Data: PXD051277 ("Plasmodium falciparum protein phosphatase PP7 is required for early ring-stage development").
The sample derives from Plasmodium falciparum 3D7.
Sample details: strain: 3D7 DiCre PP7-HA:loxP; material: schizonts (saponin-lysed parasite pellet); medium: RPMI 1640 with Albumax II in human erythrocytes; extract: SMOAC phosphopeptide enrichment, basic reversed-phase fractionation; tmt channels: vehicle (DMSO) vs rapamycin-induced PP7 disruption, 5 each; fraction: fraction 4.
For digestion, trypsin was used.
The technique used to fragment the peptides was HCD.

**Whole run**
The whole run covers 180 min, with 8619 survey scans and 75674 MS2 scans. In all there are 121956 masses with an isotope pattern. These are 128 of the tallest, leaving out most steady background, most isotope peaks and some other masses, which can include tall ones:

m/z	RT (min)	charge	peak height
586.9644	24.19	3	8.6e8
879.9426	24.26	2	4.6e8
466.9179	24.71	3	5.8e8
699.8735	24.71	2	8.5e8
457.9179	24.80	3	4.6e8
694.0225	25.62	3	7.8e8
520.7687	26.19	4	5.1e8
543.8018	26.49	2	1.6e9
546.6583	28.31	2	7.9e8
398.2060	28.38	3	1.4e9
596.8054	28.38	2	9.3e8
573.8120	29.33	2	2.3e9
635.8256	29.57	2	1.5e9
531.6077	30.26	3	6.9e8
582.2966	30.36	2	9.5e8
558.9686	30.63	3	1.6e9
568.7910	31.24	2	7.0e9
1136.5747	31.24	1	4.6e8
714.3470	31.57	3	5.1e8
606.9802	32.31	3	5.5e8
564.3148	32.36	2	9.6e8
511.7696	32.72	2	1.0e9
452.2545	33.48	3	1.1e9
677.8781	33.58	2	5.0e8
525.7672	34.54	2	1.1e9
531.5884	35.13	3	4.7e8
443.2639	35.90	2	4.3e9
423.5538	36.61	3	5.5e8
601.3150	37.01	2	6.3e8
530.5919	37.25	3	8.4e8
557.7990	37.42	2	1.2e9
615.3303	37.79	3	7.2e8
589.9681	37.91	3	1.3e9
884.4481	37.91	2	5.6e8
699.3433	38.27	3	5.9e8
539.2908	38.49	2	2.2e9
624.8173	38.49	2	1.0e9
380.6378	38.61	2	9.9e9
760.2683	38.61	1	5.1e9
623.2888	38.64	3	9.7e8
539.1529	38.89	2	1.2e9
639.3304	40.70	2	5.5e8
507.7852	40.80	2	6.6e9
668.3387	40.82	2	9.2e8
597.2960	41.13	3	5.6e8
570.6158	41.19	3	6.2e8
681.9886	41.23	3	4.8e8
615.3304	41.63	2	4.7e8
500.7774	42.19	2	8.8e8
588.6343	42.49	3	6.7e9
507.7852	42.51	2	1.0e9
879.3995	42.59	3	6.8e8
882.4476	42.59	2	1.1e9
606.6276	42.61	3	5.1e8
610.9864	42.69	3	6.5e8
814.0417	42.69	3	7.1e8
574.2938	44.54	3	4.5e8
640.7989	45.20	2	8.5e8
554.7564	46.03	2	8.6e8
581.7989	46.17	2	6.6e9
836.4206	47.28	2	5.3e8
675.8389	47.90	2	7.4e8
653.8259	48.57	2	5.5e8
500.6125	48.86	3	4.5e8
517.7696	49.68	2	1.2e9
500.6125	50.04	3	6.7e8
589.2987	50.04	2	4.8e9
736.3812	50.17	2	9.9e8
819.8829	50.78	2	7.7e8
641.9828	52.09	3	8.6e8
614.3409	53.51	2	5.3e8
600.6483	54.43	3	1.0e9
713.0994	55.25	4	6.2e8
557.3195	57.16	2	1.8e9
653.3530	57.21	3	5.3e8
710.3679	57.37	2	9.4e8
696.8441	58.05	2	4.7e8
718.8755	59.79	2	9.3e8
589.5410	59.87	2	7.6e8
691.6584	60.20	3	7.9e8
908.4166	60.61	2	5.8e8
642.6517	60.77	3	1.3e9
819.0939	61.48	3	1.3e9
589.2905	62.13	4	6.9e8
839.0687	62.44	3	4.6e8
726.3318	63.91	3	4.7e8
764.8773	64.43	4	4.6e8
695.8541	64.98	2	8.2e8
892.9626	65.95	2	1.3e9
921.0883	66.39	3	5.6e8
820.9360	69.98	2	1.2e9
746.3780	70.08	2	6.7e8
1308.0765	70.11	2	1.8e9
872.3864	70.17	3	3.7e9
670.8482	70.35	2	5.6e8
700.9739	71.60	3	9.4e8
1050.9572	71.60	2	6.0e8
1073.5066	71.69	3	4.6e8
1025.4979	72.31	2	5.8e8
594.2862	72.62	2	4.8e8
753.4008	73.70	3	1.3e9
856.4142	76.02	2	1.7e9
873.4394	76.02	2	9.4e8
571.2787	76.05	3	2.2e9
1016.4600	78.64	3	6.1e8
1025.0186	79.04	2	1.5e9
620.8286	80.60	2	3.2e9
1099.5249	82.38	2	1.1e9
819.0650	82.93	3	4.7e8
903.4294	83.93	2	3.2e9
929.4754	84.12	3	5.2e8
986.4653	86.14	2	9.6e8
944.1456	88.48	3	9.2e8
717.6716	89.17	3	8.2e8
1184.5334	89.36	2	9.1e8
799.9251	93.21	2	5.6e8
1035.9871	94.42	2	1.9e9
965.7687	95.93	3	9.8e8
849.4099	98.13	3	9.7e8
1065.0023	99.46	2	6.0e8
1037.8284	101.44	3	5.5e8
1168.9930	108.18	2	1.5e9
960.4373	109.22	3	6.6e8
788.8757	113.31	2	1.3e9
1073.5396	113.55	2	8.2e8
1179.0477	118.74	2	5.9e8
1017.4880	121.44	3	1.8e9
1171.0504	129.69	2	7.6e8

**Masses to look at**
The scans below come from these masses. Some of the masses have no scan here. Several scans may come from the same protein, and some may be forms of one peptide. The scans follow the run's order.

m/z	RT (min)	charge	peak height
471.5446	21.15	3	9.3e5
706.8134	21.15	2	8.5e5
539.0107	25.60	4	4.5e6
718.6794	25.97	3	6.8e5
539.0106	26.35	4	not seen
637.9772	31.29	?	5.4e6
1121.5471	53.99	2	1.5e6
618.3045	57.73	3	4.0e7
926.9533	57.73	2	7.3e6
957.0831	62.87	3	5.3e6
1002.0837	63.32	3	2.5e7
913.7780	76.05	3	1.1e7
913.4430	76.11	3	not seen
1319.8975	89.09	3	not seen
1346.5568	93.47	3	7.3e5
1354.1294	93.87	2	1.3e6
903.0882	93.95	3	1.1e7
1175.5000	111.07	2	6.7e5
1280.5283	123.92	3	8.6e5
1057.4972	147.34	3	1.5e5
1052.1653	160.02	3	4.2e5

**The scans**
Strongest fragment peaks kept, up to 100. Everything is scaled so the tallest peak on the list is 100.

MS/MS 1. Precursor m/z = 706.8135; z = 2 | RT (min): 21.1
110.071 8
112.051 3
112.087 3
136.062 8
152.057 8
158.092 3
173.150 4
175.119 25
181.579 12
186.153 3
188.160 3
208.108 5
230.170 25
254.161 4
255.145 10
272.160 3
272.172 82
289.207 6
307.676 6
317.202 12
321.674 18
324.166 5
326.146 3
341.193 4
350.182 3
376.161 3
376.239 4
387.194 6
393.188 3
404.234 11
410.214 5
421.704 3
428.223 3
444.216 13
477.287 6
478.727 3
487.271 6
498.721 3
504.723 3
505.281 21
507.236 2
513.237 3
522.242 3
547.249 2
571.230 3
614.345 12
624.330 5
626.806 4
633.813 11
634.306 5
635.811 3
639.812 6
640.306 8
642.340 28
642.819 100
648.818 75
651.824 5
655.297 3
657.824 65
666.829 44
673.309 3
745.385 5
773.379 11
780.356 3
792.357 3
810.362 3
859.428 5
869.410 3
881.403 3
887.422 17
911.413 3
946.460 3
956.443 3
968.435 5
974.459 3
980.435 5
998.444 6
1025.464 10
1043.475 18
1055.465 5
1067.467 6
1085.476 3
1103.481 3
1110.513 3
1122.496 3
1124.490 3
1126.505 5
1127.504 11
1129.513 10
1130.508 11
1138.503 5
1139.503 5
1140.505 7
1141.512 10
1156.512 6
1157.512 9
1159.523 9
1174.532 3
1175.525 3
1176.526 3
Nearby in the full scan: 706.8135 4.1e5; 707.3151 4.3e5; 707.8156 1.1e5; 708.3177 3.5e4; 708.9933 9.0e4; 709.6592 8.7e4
Candidate: [TMT6plex]-SSTHMNSS[Phospho]PR [99%]
Ion assignments: {"110.071": "H immonium", "112.087": "R-NH3 immonium", "158.092": "y1-NH3", "175.119": "y1", "230.170": "whole tag", "254.161": "y2-H2O", "255.145": "y2-NH3", "272.172": "y2", "289.207": "a1", "317.202": "b1", "326.146": "int. STH", "341.193": "y3-H3PO4", "376.239": "a2", "387.194": "b5 2+", "404.234": "b2", "428.223": "y4-H3PO4", "444.216": "b6 2+", "477.287": "a3", "478.727": "b7-H2O 2+", "487.271": "b3-H2O", "505.281": "b3", "522.242": "b8-H3PO4 2+", "571.230": "b8 2+", "614.345": "a4", "624.330": "b4-H2O", "642.340": "b4", "657.824": "prec-H3PO4 2+", "673.309": "y6-H3PO4", "745.385": "a5", "773.379": "b5", "810.362": "y7-H3PO4", "859.428": "a6", "869.410": "b6-H2O", "887.422": "b6", "911.413": "y8-H3PO4", "946.460": "a7", "956.443": "b7-H2O", "974.459": "b7", "998.444": "y9-H3PO4", "1043.475": "b8-H3PO4"}

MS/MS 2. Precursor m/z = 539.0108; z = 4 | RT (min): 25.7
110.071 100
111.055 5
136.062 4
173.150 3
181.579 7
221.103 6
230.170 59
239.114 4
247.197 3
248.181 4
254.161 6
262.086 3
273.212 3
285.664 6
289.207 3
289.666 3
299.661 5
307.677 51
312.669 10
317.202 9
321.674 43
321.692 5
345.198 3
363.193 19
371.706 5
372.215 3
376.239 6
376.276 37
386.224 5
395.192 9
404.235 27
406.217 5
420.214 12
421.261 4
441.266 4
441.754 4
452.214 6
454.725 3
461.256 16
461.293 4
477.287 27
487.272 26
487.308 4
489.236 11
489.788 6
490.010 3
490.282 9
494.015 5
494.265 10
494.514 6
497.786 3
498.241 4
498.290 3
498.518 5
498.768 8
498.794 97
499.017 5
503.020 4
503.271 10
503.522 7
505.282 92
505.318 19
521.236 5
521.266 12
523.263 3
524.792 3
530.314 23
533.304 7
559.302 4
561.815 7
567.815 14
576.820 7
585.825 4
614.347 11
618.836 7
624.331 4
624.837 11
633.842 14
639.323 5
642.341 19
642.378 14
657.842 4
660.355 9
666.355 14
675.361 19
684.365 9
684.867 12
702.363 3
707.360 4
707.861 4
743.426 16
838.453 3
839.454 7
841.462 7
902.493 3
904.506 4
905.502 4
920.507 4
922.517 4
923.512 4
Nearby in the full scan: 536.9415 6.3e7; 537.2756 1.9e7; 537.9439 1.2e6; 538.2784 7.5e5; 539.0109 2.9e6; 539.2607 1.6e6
Relative to scan 1, the neutral mass is about 740.40 Da heavier. The peaks in common include scan 1's b1, b2, b3 and b4.
Candidate: [TMT6plex]-SSTHM[Oxidation]NSS[Phospho]PRTHEK[TMT6plex] [98%]
Ion assignments: {"110.071": "H immonium", "221.103": "int. TH-H2O", "230.170": "whole tag", "239.114": "int. TH", "254.161": "int. PR", "262.086": "int. M[Oxidation]N", "289.207": "a1", "312.669": "b4-H2O 2+", "317.202": "b1", "321.674": "b4 2+", "321.692": "y3 2+", "372.215": "y4 2+", "376.239": "a2", "376.276": "y1", "386.224": "b2-H2O", "395.192": "b5 2+", "404.235": "b2", "441.266": "y5-H2O 2+", "441.754": "y5-NH3 2+", "452.214": "b6 2+", "477.287": "a3", "487.272": "b3-H2O", "487.308": "y2-H2O", "489.788": "y6-H2O 2+", "490.282": "y6-NH3 2+", "498.794": "y6 2+", "505.282": "b3", "505.318": "y2", "533.304": "y7-H3PO4 2+", "576.820": "y8-H3PO4 2+", "614.347": "a4", "624.331": "b4-H2O", "633.842": "y9-H3PO4 2+", "642.341": "b4", "642.378": "y3", "707.360": "y10-H3PO4 2+", "707.861": "y10-H3PO4 2+ iso1", "743.426": "y4"}

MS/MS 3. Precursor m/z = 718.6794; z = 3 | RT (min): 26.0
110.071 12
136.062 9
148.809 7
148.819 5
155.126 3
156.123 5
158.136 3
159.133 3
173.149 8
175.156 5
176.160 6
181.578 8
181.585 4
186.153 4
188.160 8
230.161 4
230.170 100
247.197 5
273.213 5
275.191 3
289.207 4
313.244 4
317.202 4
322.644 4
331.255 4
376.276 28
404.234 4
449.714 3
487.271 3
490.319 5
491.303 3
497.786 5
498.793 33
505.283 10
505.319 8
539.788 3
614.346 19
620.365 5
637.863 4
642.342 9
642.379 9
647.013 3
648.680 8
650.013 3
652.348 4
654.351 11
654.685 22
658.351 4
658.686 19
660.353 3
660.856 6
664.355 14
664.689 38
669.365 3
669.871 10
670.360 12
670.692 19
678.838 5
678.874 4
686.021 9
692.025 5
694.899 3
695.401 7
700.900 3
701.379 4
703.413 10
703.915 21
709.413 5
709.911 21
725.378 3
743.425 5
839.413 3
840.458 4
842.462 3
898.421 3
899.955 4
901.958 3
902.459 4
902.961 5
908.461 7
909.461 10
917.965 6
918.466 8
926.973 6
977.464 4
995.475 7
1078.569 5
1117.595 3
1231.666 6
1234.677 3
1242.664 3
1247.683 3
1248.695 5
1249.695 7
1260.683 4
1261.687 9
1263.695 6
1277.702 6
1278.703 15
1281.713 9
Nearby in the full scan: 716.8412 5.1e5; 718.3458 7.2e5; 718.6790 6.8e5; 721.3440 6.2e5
Candidate: [TMT6plex]-SSTHM[Oxidation]NSS[Phospho]PRTHEK[TMT6plex] as its M+1 isotope [80%]; alternatively [TMT6plex]-SSTHM[Oxidation]NS[Phospho]SPRTHEK[TMT6plex] as its M+1 isotope [15%]
Ion assignments for the leading candidate: {"110.071": "H immonium", "230.170": "whole tag", "289.207": "a1", "317.202": "b1", "376.276": "y1", "404.234": "b2", "487.271": "b3-H2O", "498.793": "y6 2+", "505.283": "b3", "505.319": "y2", "614.346": "a4", "642.342": "b4", "642.379": "y3", "725.378": "b5-CH4SO", "743.425": "y4"}

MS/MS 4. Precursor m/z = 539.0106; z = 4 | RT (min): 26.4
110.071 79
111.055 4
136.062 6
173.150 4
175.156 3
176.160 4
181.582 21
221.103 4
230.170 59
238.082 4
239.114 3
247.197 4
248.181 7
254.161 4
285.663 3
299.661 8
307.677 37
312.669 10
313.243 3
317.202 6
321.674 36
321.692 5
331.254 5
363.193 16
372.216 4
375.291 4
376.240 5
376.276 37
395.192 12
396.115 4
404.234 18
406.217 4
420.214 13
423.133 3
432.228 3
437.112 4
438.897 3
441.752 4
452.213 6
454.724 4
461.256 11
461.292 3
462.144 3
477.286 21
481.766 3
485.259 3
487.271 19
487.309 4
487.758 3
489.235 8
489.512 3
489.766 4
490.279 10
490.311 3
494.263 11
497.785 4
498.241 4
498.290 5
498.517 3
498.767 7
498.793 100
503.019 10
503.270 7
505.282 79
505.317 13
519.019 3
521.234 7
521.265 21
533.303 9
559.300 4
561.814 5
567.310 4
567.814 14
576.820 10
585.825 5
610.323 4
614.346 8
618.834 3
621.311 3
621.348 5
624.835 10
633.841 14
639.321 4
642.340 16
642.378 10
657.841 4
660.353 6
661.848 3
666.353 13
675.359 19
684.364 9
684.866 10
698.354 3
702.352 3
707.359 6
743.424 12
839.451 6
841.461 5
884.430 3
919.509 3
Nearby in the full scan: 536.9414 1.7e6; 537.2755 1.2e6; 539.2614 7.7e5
The same precursor as scan 2. The peaks in common include that scan's b6 2+, y1, y2, y3, y3 2+, y4, y4 2+ and y6 2+.
Candidate: [TMT6plex]-SSTHM[Oxidation]NSS[Phospho]PRTHEK[TMT6plex] [98%]
Ion assignments: {"110.071": "H immonium", "221.103": "int. TH-H2O", "230.170": "whole tag", "239.114": "int. TH", "254.161": "int. PR", "312.669": "b4-H2O 2+", "317.202": "b1", "321.674": "b4 2+", "321.692": "y3 2+", "372.216": "y4 2+", "376.240": "a2", "376.276": "y1", "395.192": "b5 2+", "404.234": "b2", "441.752": "y5-NH3 2+", "452.213": "b6 2+", "477.286": "a3", "487.271": "b3-H2O", "487.309": "y2-H2O", "490.279": "y6-NH3 2+", "498.793": "y6 2+", "505.282": "b3", "505.317": "y2", "533.303": "y7-H3PO4 2+", "576.820": "y8-H3PO4 2+", "614.346": "a4", "621.311": "int. PRTHE", "633.841": "y9-H3PO4 2+", "642.340": "b4", "642.378": "y3", "707.359": "y10-H3PO4 2+", "743.424": "y4"}

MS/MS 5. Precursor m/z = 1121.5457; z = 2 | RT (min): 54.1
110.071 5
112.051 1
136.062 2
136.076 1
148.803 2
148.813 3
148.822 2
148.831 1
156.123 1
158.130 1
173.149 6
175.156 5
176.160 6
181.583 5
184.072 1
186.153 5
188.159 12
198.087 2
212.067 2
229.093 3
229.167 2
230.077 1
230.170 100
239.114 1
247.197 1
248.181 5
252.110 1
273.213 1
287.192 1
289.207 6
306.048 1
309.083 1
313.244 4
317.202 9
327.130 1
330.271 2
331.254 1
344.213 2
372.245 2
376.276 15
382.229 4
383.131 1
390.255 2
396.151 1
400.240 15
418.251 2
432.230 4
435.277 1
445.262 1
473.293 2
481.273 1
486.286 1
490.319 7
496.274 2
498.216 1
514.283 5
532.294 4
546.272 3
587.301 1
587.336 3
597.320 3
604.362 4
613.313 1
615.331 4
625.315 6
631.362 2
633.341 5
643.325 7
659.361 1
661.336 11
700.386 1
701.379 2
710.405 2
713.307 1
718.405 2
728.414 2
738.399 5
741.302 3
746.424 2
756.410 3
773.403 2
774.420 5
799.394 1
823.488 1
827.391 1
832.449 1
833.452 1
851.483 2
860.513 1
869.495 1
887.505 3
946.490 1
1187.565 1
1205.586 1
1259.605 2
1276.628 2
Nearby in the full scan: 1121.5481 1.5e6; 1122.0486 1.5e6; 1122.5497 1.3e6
Candidate: [TMT6plex]-STNELIAS[Phospho]GNNNNNNK[TMT6plex] [98%]
Ion assignments: {"230.170": "whole tag", "289.207": "a1", "317.202": "b1", "376.276": "y1", "390.255": "a2", "400.240": "b2-H2O", "418.251": "b2", "473.293": "y2-NH3", "490.319": "y2", "514.283": "b3-H2O", "532.294": "b3", "587.336": "y3-NH3", "604.362": "y3", "633.341": "a4", "643.325": "b4-H2O", "661.336": "b4", "701.379": "y4-NH3", "718.405": "y4", "746.424": "a5", "756.410": "b5-H2O", "774.420": "b5", "832.449": "y5", "869.495": "b6-H2O", "887.505": "b6", "946.490": "y6"}

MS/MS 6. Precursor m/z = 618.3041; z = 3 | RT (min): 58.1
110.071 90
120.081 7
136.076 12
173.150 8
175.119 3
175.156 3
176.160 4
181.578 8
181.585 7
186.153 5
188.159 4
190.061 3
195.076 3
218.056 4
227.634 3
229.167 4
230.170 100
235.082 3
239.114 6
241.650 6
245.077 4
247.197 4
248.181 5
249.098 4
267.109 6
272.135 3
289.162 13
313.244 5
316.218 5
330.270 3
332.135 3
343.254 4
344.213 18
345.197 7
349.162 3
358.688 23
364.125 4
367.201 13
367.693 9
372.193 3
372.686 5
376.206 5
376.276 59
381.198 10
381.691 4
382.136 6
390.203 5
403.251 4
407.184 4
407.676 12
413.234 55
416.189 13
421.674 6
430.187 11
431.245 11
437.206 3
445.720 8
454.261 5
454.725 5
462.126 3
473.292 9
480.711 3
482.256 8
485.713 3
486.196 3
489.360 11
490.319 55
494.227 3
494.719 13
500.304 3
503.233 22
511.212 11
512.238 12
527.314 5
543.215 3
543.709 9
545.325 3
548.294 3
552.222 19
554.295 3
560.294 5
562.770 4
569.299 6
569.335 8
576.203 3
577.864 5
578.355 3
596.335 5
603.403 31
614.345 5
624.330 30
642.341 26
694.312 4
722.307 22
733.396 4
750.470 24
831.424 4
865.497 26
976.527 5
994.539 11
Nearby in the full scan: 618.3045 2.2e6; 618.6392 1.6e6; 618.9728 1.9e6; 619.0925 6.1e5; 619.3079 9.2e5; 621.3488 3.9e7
Candidate: [TMT6plex]-NS[Phospho]PNHEDFLNK[TMT6plex] [99%]
Ion assignments: {"110.071": "H immonium", "120.081": "F immonium", "230.170": "whole tag", "239.114": "int. HE-CO", "245.077": "int. ED", "249.098": "int. HE-H2O", "267.109": "int. HE", "316.218": "a1", "344.213": "b1", "349.162": "int. PNH", "364.125": "int. HED-H2O", "376.276": "y1", "381.198": "b5-H3PO4 2+", "382.136": "int. HED", "413.234": "b2-H3PO4", "421.674": "b5-NH3 2+", "430.187": "b5 2+", "445.720": "b6-H3PO4 2+", "473.292": "y2-NH3", "486.196": "b6-NH3 2+", "490.319": "y2", "503.233": "b7-H3PO4 2+", "511.212": "b2", "543.215": "b7-H2O 2+", "543.709": "b7-NH3 2+", "552.222": "b7 2+", "603.403": "y3", "624.330": "b4-H3PO4", "694.312": "a4", "722.307": "b4", "750.470": "y4", "865.497": "y5", "976.527": "y6-H2O", "994.539": "y6"}

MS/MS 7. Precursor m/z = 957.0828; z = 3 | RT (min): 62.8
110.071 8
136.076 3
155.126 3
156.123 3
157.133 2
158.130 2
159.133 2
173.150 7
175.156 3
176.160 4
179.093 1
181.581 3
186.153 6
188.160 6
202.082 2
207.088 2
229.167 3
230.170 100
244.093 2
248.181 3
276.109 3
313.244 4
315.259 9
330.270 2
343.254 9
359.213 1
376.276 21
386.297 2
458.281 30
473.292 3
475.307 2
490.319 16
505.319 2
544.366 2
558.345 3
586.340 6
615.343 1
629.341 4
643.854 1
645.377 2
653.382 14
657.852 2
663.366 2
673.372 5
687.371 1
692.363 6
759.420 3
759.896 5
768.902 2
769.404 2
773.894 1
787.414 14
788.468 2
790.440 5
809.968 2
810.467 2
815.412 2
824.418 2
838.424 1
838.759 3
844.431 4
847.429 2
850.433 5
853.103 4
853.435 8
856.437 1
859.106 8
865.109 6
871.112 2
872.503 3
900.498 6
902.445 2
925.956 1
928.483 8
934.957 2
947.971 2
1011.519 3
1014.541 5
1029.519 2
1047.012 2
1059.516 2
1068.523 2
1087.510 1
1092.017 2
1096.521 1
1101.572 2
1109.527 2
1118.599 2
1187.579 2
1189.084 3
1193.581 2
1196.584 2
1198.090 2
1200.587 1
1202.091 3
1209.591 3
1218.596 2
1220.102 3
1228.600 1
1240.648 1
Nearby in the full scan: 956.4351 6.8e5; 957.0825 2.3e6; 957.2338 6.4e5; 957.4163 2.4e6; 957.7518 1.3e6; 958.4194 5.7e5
Candidate: [TMT6plex]-LDQSNINSRGS[Phospho]YTS[Phospho]S[Phospho]HYNK[TMT6plex] [65%]; alternatively [TMT6plex]-LDQSNINSRGS[Phospho]YT[Phospho]SS[Phospho]HYNK[TMT6plex] [10%]; alternatively [TMT6plex]-LDQSNINSRGS[Phospho]YT[Phospho]S[Phospho]SHYNK[TMT6plex] [10%]
Ion assignments for the leading candidate: {"110.071": "H immonium", "136.076": "Y immonium", "230.170": "whole tag", "315.259": "a1", "343.254": "b1", "376.276": "y1", "458.281": "b2", "473.292": "y2-NH3", "490.319": "y2", "558.345": "a3", "586.340": "b3", "629.341": "b9 2+", "645.377": "a4", "653.382": "y3", "657.852": "b10 2+", "673.372": "b4", "692.363": "b11-H3PO4 2+", "759.420": "a5", "769.404": "b5-H2O", "773.894": "b12-H3PO4 2+", "787.414": "b5", "790.440": "y4", "824.418": "b13-H3PO4 2+", "872.503": "a6", "900.498": "b6", "1014.541": "b7", "1101.572": "b8", "1240.648": "b9-NH3"}

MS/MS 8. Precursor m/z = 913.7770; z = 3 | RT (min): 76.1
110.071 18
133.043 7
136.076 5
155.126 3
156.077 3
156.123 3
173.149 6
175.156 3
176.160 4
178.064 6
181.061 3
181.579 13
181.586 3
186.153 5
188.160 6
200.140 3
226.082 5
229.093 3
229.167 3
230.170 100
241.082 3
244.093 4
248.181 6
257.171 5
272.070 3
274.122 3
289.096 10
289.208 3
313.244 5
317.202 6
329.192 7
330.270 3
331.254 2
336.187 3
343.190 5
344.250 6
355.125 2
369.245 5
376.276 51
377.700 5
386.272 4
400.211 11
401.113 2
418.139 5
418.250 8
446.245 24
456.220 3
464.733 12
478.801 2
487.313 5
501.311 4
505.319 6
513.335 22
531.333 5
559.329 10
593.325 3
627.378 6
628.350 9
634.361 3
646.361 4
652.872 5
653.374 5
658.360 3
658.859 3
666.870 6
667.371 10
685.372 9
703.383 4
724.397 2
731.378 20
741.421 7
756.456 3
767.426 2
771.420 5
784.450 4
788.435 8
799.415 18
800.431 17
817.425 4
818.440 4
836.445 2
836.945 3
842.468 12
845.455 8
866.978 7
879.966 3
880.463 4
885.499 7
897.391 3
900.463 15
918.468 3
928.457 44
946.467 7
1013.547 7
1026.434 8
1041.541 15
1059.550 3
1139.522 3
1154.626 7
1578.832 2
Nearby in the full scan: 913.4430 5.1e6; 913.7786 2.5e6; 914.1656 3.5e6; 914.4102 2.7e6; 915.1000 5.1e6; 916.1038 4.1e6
Candidate: [TMT6plex]-SEIS[Phospho]GNEIIC[Carbamidomethyl]QENITNNHK[TMT6plex] as its M+1 isotope [90%]; alternatively [TMT6plex]-SEIS[Phospho]GNEIIC[Carbamidomethyl]QEN[Deamidated]ITNNHK[TMT6plex] [5%]
Ion assignments for the leading candidate: {"110.071": "H immonium", "133.043": "C(cam) immonium", "230.170": "whole tag", "257.171": "y2 2+", "289.208": "a1", "317.202": "b1", "376.276": "y1", "418.139": "int. C[Carbamidomethyl]QE", "418.250": "a2", "446.245": "b2", "513.335": "y2", "531.333": "a3", "559.329": "b3", "627.378": "y3", "628.350": "b4-H3PO4", "685.372": "b5-H3PO4", "724.397": "y4-NH3", "741.421": "y4", "799.415": "b6-H3PO4", "842.468": "y5", "897.391": "b6", "928.457": "b7-H3PO4", "1026.434": "b7", "1041.541": "b8-H3PO4", "1139.522": "b8", "1154.626": "b9-H3PO4"}

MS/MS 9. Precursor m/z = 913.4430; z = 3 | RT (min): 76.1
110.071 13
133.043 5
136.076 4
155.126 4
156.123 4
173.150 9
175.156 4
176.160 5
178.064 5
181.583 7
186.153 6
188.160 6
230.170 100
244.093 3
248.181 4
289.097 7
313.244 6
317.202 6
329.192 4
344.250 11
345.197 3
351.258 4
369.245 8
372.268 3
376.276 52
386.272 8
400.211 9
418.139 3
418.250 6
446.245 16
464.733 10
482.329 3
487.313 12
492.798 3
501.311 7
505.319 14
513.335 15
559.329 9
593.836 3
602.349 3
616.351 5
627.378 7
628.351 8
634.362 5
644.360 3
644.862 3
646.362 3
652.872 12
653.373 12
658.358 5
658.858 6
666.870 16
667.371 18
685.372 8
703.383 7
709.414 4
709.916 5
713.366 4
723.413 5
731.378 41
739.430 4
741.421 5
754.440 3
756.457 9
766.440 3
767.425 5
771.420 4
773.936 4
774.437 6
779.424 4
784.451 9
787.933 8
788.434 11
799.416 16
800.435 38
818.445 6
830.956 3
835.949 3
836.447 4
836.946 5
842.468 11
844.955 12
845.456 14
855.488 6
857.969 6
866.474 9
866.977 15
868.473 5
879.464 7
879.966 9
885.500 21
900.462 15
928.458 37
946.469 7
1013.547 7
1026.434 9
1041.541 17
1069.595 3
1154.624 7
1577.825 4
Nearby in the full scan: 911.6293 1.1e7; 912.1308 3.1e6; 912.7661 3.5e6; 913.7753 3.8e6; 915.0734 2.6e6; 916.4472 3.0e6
Candidate: [TMT6plex]-SEIS[Phospho]GNEIIC[Carbamidomethyl]QENITNNHK[TMT6plex] [99%]
Ion assignments: {"110.071": "H immonium", "133.043": "C(cam) immonium", "230.170": "whole tag", "317.202": "b1", "376.276": "y1", "418.139": "int. C[Carbamidomethyl]QE", "418.250": "a2", "446.245": "b2", "513.335": "y2", "559.329": "b3", "627.378": "y3", "628.351": "b4-H3PO4", "685.372": "b5-H3PO4", "723.413": "y4-H2O", "741.421": "y4", "799.416": "b6-H3PO4", "842.468": "y5", "928.458": "b7-H3PO4", "1026.434": "b7", "1041.541": "b8-H3PO4", "1069.595": "y7", "1154.624": "b9-H3PO4"}

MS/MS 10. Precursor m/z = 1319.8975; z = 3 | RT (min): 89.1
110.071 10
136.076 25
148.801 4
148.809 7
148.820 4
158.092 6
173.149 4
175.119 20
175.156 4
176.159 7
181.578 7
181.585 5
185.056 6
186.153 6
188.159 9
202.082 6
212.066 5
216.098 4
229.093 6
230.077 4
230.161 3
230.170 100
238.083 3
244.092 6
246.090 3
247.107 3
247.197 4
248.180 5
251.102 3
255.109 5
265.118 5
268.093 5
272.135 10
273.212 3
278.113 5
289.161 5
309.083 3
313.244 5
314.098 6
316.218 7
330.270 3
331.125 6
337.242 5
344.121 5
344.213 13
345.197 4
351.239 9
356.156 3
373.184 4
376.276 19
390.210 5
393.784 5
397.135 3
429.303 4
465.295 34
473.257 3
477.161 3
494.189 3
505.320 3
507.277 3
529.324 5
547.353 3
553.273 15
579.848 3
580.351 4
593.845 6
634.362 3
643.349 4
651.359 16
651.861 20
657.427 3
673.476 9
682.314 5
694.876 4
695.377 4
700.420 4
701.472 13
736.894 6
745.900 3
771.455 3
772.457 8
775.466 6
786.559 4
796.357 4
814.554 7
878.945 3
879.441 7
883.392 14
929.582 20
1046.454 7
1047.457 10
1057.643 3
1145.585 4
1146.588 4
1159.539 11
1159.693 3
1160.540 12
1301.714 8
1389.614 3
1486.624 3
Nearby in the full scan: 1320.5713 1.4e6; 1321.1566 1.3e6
Candidate: [TMT6plex]-NK[TMT6plex]IDQEDSTM[Oxidation]SDEY[Phospho]NMNNDLYSNEYTNR [40%]; alternatively [TMT6plex]-NK[TMT6plex]IDQEDSTMS[Phospho]DEYNM[Oxidation]NNDLYSNEYTNR [30%]; alternatively [TMT6plex]-NK[TMT6plex]IDQEDSTM[Oxidation]S[Phospho]DEYNMNNDLYSNEYTNR [15%]; alternatively [TMT6plex]-NK[TMT6plex]IDQEDST[Phospho]M[Oxidation]SDEYNMNNDLYSNEYTNR [10%]
Ion assignments for the leading candidate: {"136.076": "Y immonium", "158.092": "y1-NH3", "175.119": "y1", "230.170": "whole tag", "272.135": "y2-NH3", "289.161": "y2", "316.218": "a1", "331.125": "int. SNE", "344.121": "int. NND", "344.213": "b1", "351.239": "b2 2+", "373.184": "y3-NH3", "390.210": "y3", "465.295": "b4 2+", "494.189": "int. YSNE", "529.324": "b5 2+", "553.273": "y4", "593.845": "b6 2+", "651.359": "b7 2+", "651.861": "b7 2+ iso1", "673.476": "a2", "682.314": "y5", "694.876": "b8 2+", "695.377": "b8 2+ iso1", "701.472": "b2", "786.559": "a3", "796.357": "y6", "814.554": "b3", "883.392": "y7", "929.582": "b4", "1046.454": "y8", "1057.643": "b5", "1159.539": "y9", "1160.540": "y9 iso1", "1301.714": "b7"}

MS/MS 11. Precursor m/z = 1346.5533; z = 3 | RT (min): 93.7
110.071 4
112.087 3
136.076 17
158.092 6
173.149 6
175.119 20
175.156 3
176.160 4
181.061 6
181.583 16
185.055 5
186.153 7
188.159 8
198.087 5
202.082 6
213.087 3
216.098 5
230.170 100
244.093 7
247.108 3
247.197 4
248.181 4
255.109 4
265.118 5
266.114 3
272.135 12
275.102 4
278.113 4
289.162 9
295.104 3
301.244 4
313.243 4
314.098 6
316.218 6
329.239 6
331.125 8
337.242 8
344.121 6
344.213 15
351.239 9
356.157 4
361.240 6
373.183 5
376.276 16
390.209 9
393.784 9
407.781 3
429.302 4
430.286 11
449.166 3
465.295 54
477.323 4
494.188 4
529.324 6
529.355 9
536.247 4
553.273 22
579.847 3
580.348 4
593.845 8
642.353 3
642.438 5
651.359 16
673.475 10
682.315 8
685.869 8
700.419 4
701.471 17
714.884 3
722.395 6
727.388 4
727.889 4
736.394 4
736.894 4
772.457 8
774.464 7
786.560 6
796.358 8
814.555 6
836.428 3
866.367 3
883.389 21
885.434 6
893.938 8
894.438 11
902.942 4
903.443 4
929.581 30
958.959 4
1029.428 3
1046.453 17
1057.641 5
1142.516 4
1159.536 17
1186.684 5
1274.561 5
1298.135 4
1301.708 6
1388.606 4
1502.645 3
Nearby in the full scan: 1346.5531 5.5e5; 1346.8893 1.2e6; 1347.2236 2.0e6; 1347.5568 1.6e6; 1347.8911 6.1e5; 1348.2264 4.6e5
Candidate: [TMT6plex]-NK[TMT6plex]IDQEDS[Phospho]TMSDEY[Phospho]NM[Oxidation]NNDLYSNEYTNR [70%]; alternatively [TMT6plex]-NK[TMT6plex]IDQEDS[Phospho]TMS[Phospho]DEYNM[Oxidation]NNDLYSNEYTNR [15%]; alternatively [TMT6plex]-NK[TMT6plex]IDQEDST[Phospho]MSDEY[Phospho]NM[Oxidation]NNDLYSNEYTNR [5%]
Ion assignments for the leading candidate: {"112.087": "R-NH3 immonium", "136.076": "Y immonium", "158.092": "y1-NH3", "175.119": "y1", "198.087": "int. TN-H2O", "202.082": "int. SN", "216.098": "int. TN", "230.170": "whole tag", "244.093": "int. DQ", "247.108": "int. YT-H2O", "265.118": "int. YT", "272.135": "y2-NH3", "289.162": "y2", "316.218": "a1", "331.125": "int. SNE", "344.121": "int. NND", "344.213": "b1", "351.239": "b2 2+", "373.183": "y3-NH3", "390.209": "y3", "407.781": "b3 2+", "465.295": "b4 2+", "494.188": "int. YSNE", "529.324": "b5 2+", "536.247": "y4-NH3", "553.273": "y4", "593.845": "b6 2+", "642.353": "b7-H2O 2+", "651.359": "b7 2+", "673.475": "a2", "682.315": "y5", "685.869": "b8-H3PO4 2+", "701.471": "b2", "736.394": "b9-H3PO4 2+", "736.894": "b9-H3PO4 2+ iso1", "786.560": "a3", "796.358": "y6", "814.555": "b3", "866.367": "y7-NH3", "883.389": "y7", "902.942": "b12-H3PO4 2+", "903.443": "b12-H3PO4 2+ iso1", "929.581": "b4", "1029.428": "y8-NH3", "1046.453": "y8", "1057.641": "b5", "1142.516": "y9-NH3", "1159.536": "y9", "1186.684": "b6", "1274.561": "y10", "1301.708": "b7", "1388.606": "y11", "1502.645": "y12"}

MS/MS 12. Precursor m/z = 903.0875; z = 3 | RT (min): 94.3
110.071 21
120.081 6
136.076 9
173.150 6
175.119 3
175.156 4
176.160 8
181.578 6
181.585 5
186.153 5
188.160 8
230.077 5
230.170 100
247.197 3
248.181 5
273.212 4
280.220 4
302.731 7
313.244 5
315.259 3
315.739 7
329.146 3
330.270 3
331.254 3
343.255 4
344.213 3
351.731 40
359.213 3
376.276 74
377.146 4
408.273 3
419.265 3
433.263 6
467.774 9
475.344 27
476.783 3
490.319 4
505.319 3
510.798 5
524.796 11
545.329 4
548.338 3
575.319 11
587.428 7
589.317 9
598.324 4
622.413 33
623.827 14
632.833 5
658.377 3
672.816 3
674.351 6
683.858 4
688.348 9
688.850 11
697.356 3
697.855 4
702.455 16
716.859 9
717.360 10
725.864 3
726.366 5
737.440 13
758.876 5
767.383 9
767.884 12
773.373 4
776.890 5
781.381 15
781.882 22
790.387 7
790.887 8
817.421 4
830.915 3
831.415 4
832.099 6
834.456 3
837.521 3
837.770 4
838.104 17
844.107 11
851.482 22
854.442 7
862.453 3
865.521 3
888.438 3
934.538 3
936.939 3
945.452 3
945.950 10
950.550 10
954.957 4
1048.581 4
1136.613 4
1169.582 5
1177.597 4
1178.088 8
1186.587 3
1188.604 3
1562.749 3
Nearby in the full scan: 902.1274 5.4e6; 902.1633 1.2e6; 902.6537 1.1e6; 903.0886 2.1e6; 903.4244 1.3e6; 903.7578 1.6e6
Candidate: [TMT6plex]-K[TMT6plex]DYS[Phospho]NES[Phospho]EGEVNDFVK[TMT6plex] [99%]
Ion assignments: {"120.081": "F immonium", "136.076": "Y immonium", "230.170": "whole tag", "329.146": "int. VND", "351.731": "b2 2+", "376.276": "y1", "377.146": "int. NDF", "433.263": "b3 2+", "467.774": "b4-H3PO4 2+", "475.344": "y2", "524.796": "b5-H3PO4 2+", "587.428": "b1", "589.317": "b6-H3PO4 2+", "622.413": "y3", "672.816": "b7-H3PO4 2+", "702.455": "b2", "737.440": "y4", "834.456": "y5-NH3", "837.521": "a3", "851.482": "y5", "865.521": "b3", "934.538": "b4-H3PO4", "950.550": "y6", "1048.581": "b5-H3PO4", "1136.613": "y8"}

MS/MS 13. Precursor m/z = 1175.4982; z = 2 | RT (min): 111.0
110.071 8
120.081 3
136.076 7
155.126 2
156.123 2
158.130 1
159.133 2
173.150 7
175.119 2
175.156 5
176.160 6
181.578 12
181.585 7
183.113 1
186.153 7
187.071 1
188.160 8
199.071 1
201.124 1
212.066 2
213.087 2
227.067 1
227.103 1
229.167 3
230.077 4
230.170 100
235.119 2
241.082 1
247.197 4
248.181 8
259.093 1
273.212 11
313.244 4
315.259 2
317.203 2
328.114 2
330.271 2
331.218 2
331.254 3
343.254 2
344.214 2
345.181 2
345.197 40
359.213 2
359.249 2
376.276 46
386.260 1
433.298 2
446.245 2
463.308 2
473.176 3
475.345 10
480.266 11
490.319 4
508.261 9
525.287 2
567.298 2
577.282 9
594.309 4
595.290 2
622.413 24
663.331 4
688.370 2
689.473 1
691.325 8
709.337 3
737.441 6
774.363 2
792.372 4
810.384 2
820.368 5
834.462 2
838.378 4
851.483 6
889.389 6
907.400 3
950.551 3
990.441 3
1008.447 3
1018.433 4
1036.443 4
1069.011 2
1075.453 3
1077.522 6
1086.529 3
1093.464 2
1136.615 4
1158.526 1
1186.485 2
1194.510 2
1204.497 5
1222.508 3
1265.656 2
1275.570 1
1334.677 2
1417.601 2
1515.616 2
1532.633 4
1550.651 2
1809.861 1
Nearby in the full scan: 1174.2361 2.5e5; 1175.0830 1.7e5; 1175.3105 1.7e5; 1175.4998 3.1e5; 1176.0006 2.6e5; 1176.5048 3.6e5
Relative to scan 12, the neutral mass is about 357.26 Da lighter. The peaks in common include scan 12's y1, y2, y3, y4, y5, y6 and y8. Shifted by that mass: that scan's b2 to 345.197 (b1 here), b3 to 508.261 (b2 here).
Candidate: [TMT6plex]-DYS[Phospho]NES[Phospho]EGEVNDFVK[TMT6plex] [99%]
Ion assignments: {"120.081": "F immonium", "136.076": "Y immonium", "230.170": "whole tag", "317.203": "a1", "345.197": "b1", "359.249": "y1-NH3", "376.276": "y1", "475.345": "y2", "480.266": "a2", "508.261": "b2", "577.282": "b3-H3PO4", "622.413": "y3", "691.325": "b4-H3PO4", "737.441": "y4", "820.368": "b5-H3PO4", "834.462": "y5-NH3", "838.378": "y12 2+", "851.483": "y5", "950.551": "y6", "1136.615": "y8", "1265.656": "y9", "1334.677": "y10-H3PO4"}

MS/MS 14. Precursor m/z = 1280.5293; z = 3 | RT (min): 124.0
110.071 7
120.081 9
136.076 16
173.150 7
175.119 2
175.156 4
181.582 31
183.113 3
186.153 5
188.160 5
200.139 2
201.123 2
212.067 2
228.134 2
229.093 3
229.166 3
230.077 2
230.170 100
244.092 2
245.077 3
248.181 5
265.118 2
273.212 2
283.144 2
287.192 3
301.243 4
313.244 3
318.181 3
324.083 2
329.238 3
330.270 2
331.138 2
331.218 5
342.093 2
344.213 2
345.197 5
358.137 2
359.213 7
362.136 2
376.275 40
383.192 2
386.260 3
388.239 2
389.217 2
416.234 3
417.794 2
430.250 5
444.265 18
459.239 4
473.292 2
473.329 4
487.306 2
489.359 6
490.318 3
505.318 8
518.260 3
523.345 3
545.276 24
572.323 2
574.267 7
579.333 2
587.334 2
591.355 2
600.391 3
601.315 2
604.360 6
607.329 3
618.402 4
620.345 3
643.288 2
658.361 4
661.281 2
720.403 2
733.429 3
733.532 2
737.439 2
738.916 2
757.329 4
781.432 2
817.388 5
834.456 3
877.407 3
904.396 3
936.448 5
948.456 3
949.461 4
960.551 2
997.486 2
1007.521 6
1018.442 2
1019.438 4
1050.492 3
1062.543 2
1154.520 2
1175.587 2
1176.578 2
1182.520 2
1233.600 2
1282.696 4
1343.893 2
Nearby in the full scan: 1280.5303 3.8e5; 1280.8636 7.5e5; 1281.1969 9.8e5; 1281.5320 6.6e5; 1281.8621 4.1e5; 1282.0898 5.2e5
Candidate: [TMT6plex]-DNDS[Phospho]NFNYEDDYFMNNEDININDDNNK[TMT6plex] [80%]; alternatively [TMT6plex]-DNDSNFNY[Phospho]EDDYFMNNEDININDDNNK[TMT6plex] [5%]
Ion assignments for the leading candidate: {"120.081": "F immonium", "136.076": "Y immonium", "230.170": "whole tag", "345.197": "b1", "358.137": "int. NNE", "376.275": "y1", "459.239": "b2", "473.292": "y2-NH3", "490.318": "y2", "574.267": "b3", "587.334": "y3-NH3", "604.360": "y3", "643.288": "b4-H3PO4", "757.329": "b5-H3PO4", "817.388": "y5-NH3", "904.396": "b6-H3PO4", "948.456": "y6", "949.461": "y6 iso1", "1018.442": "b7-H3PO4", "1175.587": "y8"}

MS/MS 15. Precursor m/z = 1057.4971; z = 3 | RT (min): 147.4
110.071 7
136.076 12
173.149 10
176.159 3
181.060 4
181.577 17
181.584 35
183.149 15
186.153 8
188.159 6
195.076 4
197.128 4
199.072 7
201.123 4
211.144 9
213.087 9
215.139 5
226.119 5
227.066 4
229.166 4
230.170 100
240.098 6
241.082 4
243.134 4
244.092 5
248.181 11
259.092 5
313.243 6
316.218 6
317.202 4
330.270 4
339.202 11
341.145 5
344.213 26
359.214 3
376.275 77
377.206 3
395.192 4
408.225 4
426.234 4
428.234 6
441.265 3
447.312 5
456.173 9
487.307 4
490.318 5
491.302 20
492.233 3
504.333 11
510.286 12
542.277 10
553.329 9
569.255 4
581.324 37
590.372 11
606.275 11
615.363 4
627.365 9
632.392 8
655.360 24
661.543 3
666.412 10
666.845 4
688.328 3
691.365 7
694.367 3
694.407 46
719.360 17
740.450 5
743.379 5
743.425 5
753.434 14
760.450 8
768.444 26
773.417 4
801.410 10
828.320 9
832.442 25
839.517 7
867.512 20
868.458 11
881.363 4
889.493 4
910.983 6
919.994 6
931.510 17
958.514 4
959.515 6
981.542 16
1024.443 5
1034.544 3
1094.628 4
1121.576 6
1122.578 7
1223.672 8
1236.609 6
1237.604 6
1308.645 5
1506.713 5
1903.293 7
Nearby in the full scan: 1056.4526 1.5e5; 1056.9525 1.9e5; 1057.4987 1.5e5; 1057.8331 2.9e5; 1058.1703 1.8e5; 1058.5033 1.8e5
Candidate: [TMT6plex]-M[Oxidation]DNILVPLQS[Phospho]LTDADYS[Phospho]EQQQK[TMT6plex] [65%]; alternatively [TMT6plex]-M[Oxidation]DNILVPLQSLT[Phospho]DADYS[Phospho]EQQQK[TMT6plex] [35%]
Ion assignments for the leading candidate: {"136.076": "Y immonium", "230.170": "whole tag", "339.202": "int. PLQ", "376.275": "y1", "377.206": "b1", "428.234": "b2-CH4SO", "487.307": "y2-NH3", "492.233": "b2", "504.333": "y2", "542.277": "b3-CH4SO", "606.275": "b3", "615.363": "y3-NH3", "632.392": "y3", "655.360": "b4-CH4SO", "691.365": "a4", "719.360": "b4", "743.425": "y4-NH3", "760.450": "y4", "768.444": "b5-CH4SO", "832.442": "b5", "867.512": "b6-CH4SO", "889.493": "y5", "931.510": "b6", "958.514": "y6-H3PO4", "1121.576": "y7-H3PO4", "1122.578": "y7-H3PO4 iso1", "1236.609": "y8-H3PO4", "1237.604": "y8-H3PO4 iso1"}

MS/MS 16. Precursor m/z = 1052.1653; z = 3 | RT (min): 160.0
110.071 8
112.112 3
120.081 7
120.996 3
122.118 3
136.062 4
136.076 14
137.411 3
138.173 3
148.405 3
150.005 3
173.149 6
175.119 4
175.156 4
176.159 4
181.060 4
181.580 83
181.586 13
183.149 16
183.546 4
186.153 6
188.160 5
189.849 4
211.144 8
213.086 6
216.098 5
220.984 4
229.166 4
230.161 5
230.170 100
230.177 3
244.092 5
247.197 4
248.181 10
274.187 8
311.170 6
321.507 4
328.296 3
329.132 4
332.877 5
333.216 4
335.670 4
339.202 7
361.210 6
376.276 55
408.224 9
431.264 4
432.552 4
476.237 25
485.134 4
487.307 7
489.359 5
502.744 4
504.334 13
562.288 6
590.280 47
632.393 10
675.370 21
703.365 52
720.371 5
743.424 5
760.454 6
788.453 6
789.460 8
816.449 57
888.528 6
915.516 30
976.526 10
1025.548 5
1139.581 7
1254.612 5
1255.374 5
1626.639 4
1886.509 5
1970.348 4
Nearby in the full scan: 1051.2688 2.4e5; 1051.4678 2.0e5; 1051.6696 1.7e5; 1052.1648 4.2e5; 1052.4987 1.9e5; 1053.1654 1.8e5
Candidate: [TMT6plex]-MDNILVPLQS[Phospho]LT[Phospho]DADYSEQQQK[TMT6plex] [98%]
Ion assignments: {"136.076": "Y immonium", "183.149": "int. PL-CO", "211.144": "int. PL", "230.170": "whole tag", "333.216": "a1", "339.202": "int. PLQ", "361.210": "b1", "376.276": "y1", "476.237": "b2", "487.307": "y2-NH3", "504.334": "y2", "562.288": "a3", "590.280": "b3", "632.393": "y3", "675.370": "a4", "703.365": "b4", "743.424": "y4-NH3", "760.454": "y4", "788.453": "a5", "816.449": "b5", "915.516": "b6", "976.526": "y6", "1139.581": "y7", "1254.612": "y8"}

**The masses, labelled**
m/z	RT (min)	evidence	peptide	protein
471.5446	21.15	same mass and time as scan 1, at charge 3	[TMT6plex]-SSTHMNSS[Phospho]PR	Uncharacterized protein (Q8I517)
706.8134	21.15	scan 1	[TMT6plex]-SSTHMNSS[Phospho]PR	Uncharacterized protein (Q8I517)
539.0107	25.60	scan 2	[TMT6plex]-SSTHM[Oxidation]NSS[Phospho]PRTHEK[TMT6plex]	Uncharacterized protein (Q8I517)
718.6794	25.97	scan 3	[TMT6plex]-SSTHM[Oxidation]NSS[Phospho]PRTHEK[TMT6plex] as its M+1 isotope (site uncertain)	Uncharacterized protein (Q8I517)
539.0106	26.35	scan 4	[TMT6plex]-SSTHM[Oxidation]NSS[Phospho]PRTHEK[TMT6plex]	Uncharacterized protein (Q8I517)
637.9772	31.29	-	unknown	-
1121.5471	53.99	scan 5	[TMT6plex]-STNELIAS[Phospho]GNNNNNNK[TMT6plex]	Uncharacterized protein (Q8I517)
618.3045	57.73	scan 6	[TMT6plex]-NS[Phospho]PNHEDFLNK[TMT6plex]	Uncharacterized protein (Q8I517)
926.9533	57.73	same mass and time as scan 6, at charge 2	[TMT6plex]-NS[Phospho]PNHEDFLNK[TMT6plex]	Uncharacterized protein (Q8I517)
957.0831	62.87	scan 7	[TMT6plex]-LDQSNINSRGS[Phospho]YTS[Phospho]S[Phospho]HYNK[TMT6plex] (site uncertain)	Uncharacterized protein (Q8I517)
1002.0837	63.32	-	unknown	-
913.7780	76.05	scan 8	[TMT6plex]-SEIS[Phospho]GNEIIC[Carbamidomethyl]QENITNNHK[TMT6plex] as its M+1 isotope	Uncharacterized protein (Q8I517)
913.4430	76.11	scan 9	[TMT6plex]-SEIS[Phospho]GNEIIC[Carbamidomethyl]QENITNNHK[TMT6plex]	Uncharacterized protein (Q8I517)
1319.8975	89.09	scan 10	[TMT6plex]-NK[TMT6plex]IDQEDSTM[Oxidation]SDEY[Phospho]NMNNDLYSNEYTNR (site uncertain)	Uncharacterized protein (Q8I517)
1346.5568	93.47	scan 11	[TMT6plex]-NK[TMT6plex]IDQEDS[Phospho]TMSDEY[Phospho]NM[Oxidation]NNDLYSNEYTNR (site uncertain)	Uncharacterized protein (Q8I517)
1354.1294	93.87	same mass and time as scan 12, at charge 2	[TMT6plex]-K[TMT6plex]DYS[Phospho]NES[Phospho]EGEVNDFVK[TMT6plex]	Uncharacterized protein (Q8I517)
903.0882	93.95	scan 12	[TMT6plex]-K[TMT6plex]DYS[Phospho]NES[Phospho]EGEVNDFVK[TMT6plex]	Uncharacterized protein (Q8I517)
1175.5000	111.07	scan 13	[TMT6plex]-DYS[Phospho]NES[Phospho]EGEVNDFVK[TMT6plex]	Uncharacterized protein (Q8I517)
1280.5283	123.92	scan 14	[TMT6plex]-DNDS[Phospho]NFNYEDDYFMNNEDININDDNNK[TMT6plex] (site uncertain)	Uncharacterized protein (Q8I517)
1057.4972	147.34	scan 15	[TMT6plex]-M[Oxidation]DNILVPLQS[Phospho]LTDADYS[Phospho]EQQQK[TMT6plex] (site uncertain)	Uncharacterized protein (Q8I517)
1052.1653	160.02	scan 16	[TMT6plex]-MDNILVPLQS[Phospho]LT[Phospho]DADYSEQQQK[TMT6plex]	Uncharacterized protein (Q8I517)

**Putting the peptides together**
- Scans 1, 2, 3, 4, 5, 6, 7, 8, 9, 10, 11, 12, 13, 14, 15 and 16: 11 peptides of Uncharacterized protein (PF3D7_1241200, Q8I517). These scans cover residues 93-119, 306-327, 364-379, 384-402, 444-454, 621-634, 721-755 and 855-882 of its 2309 residues.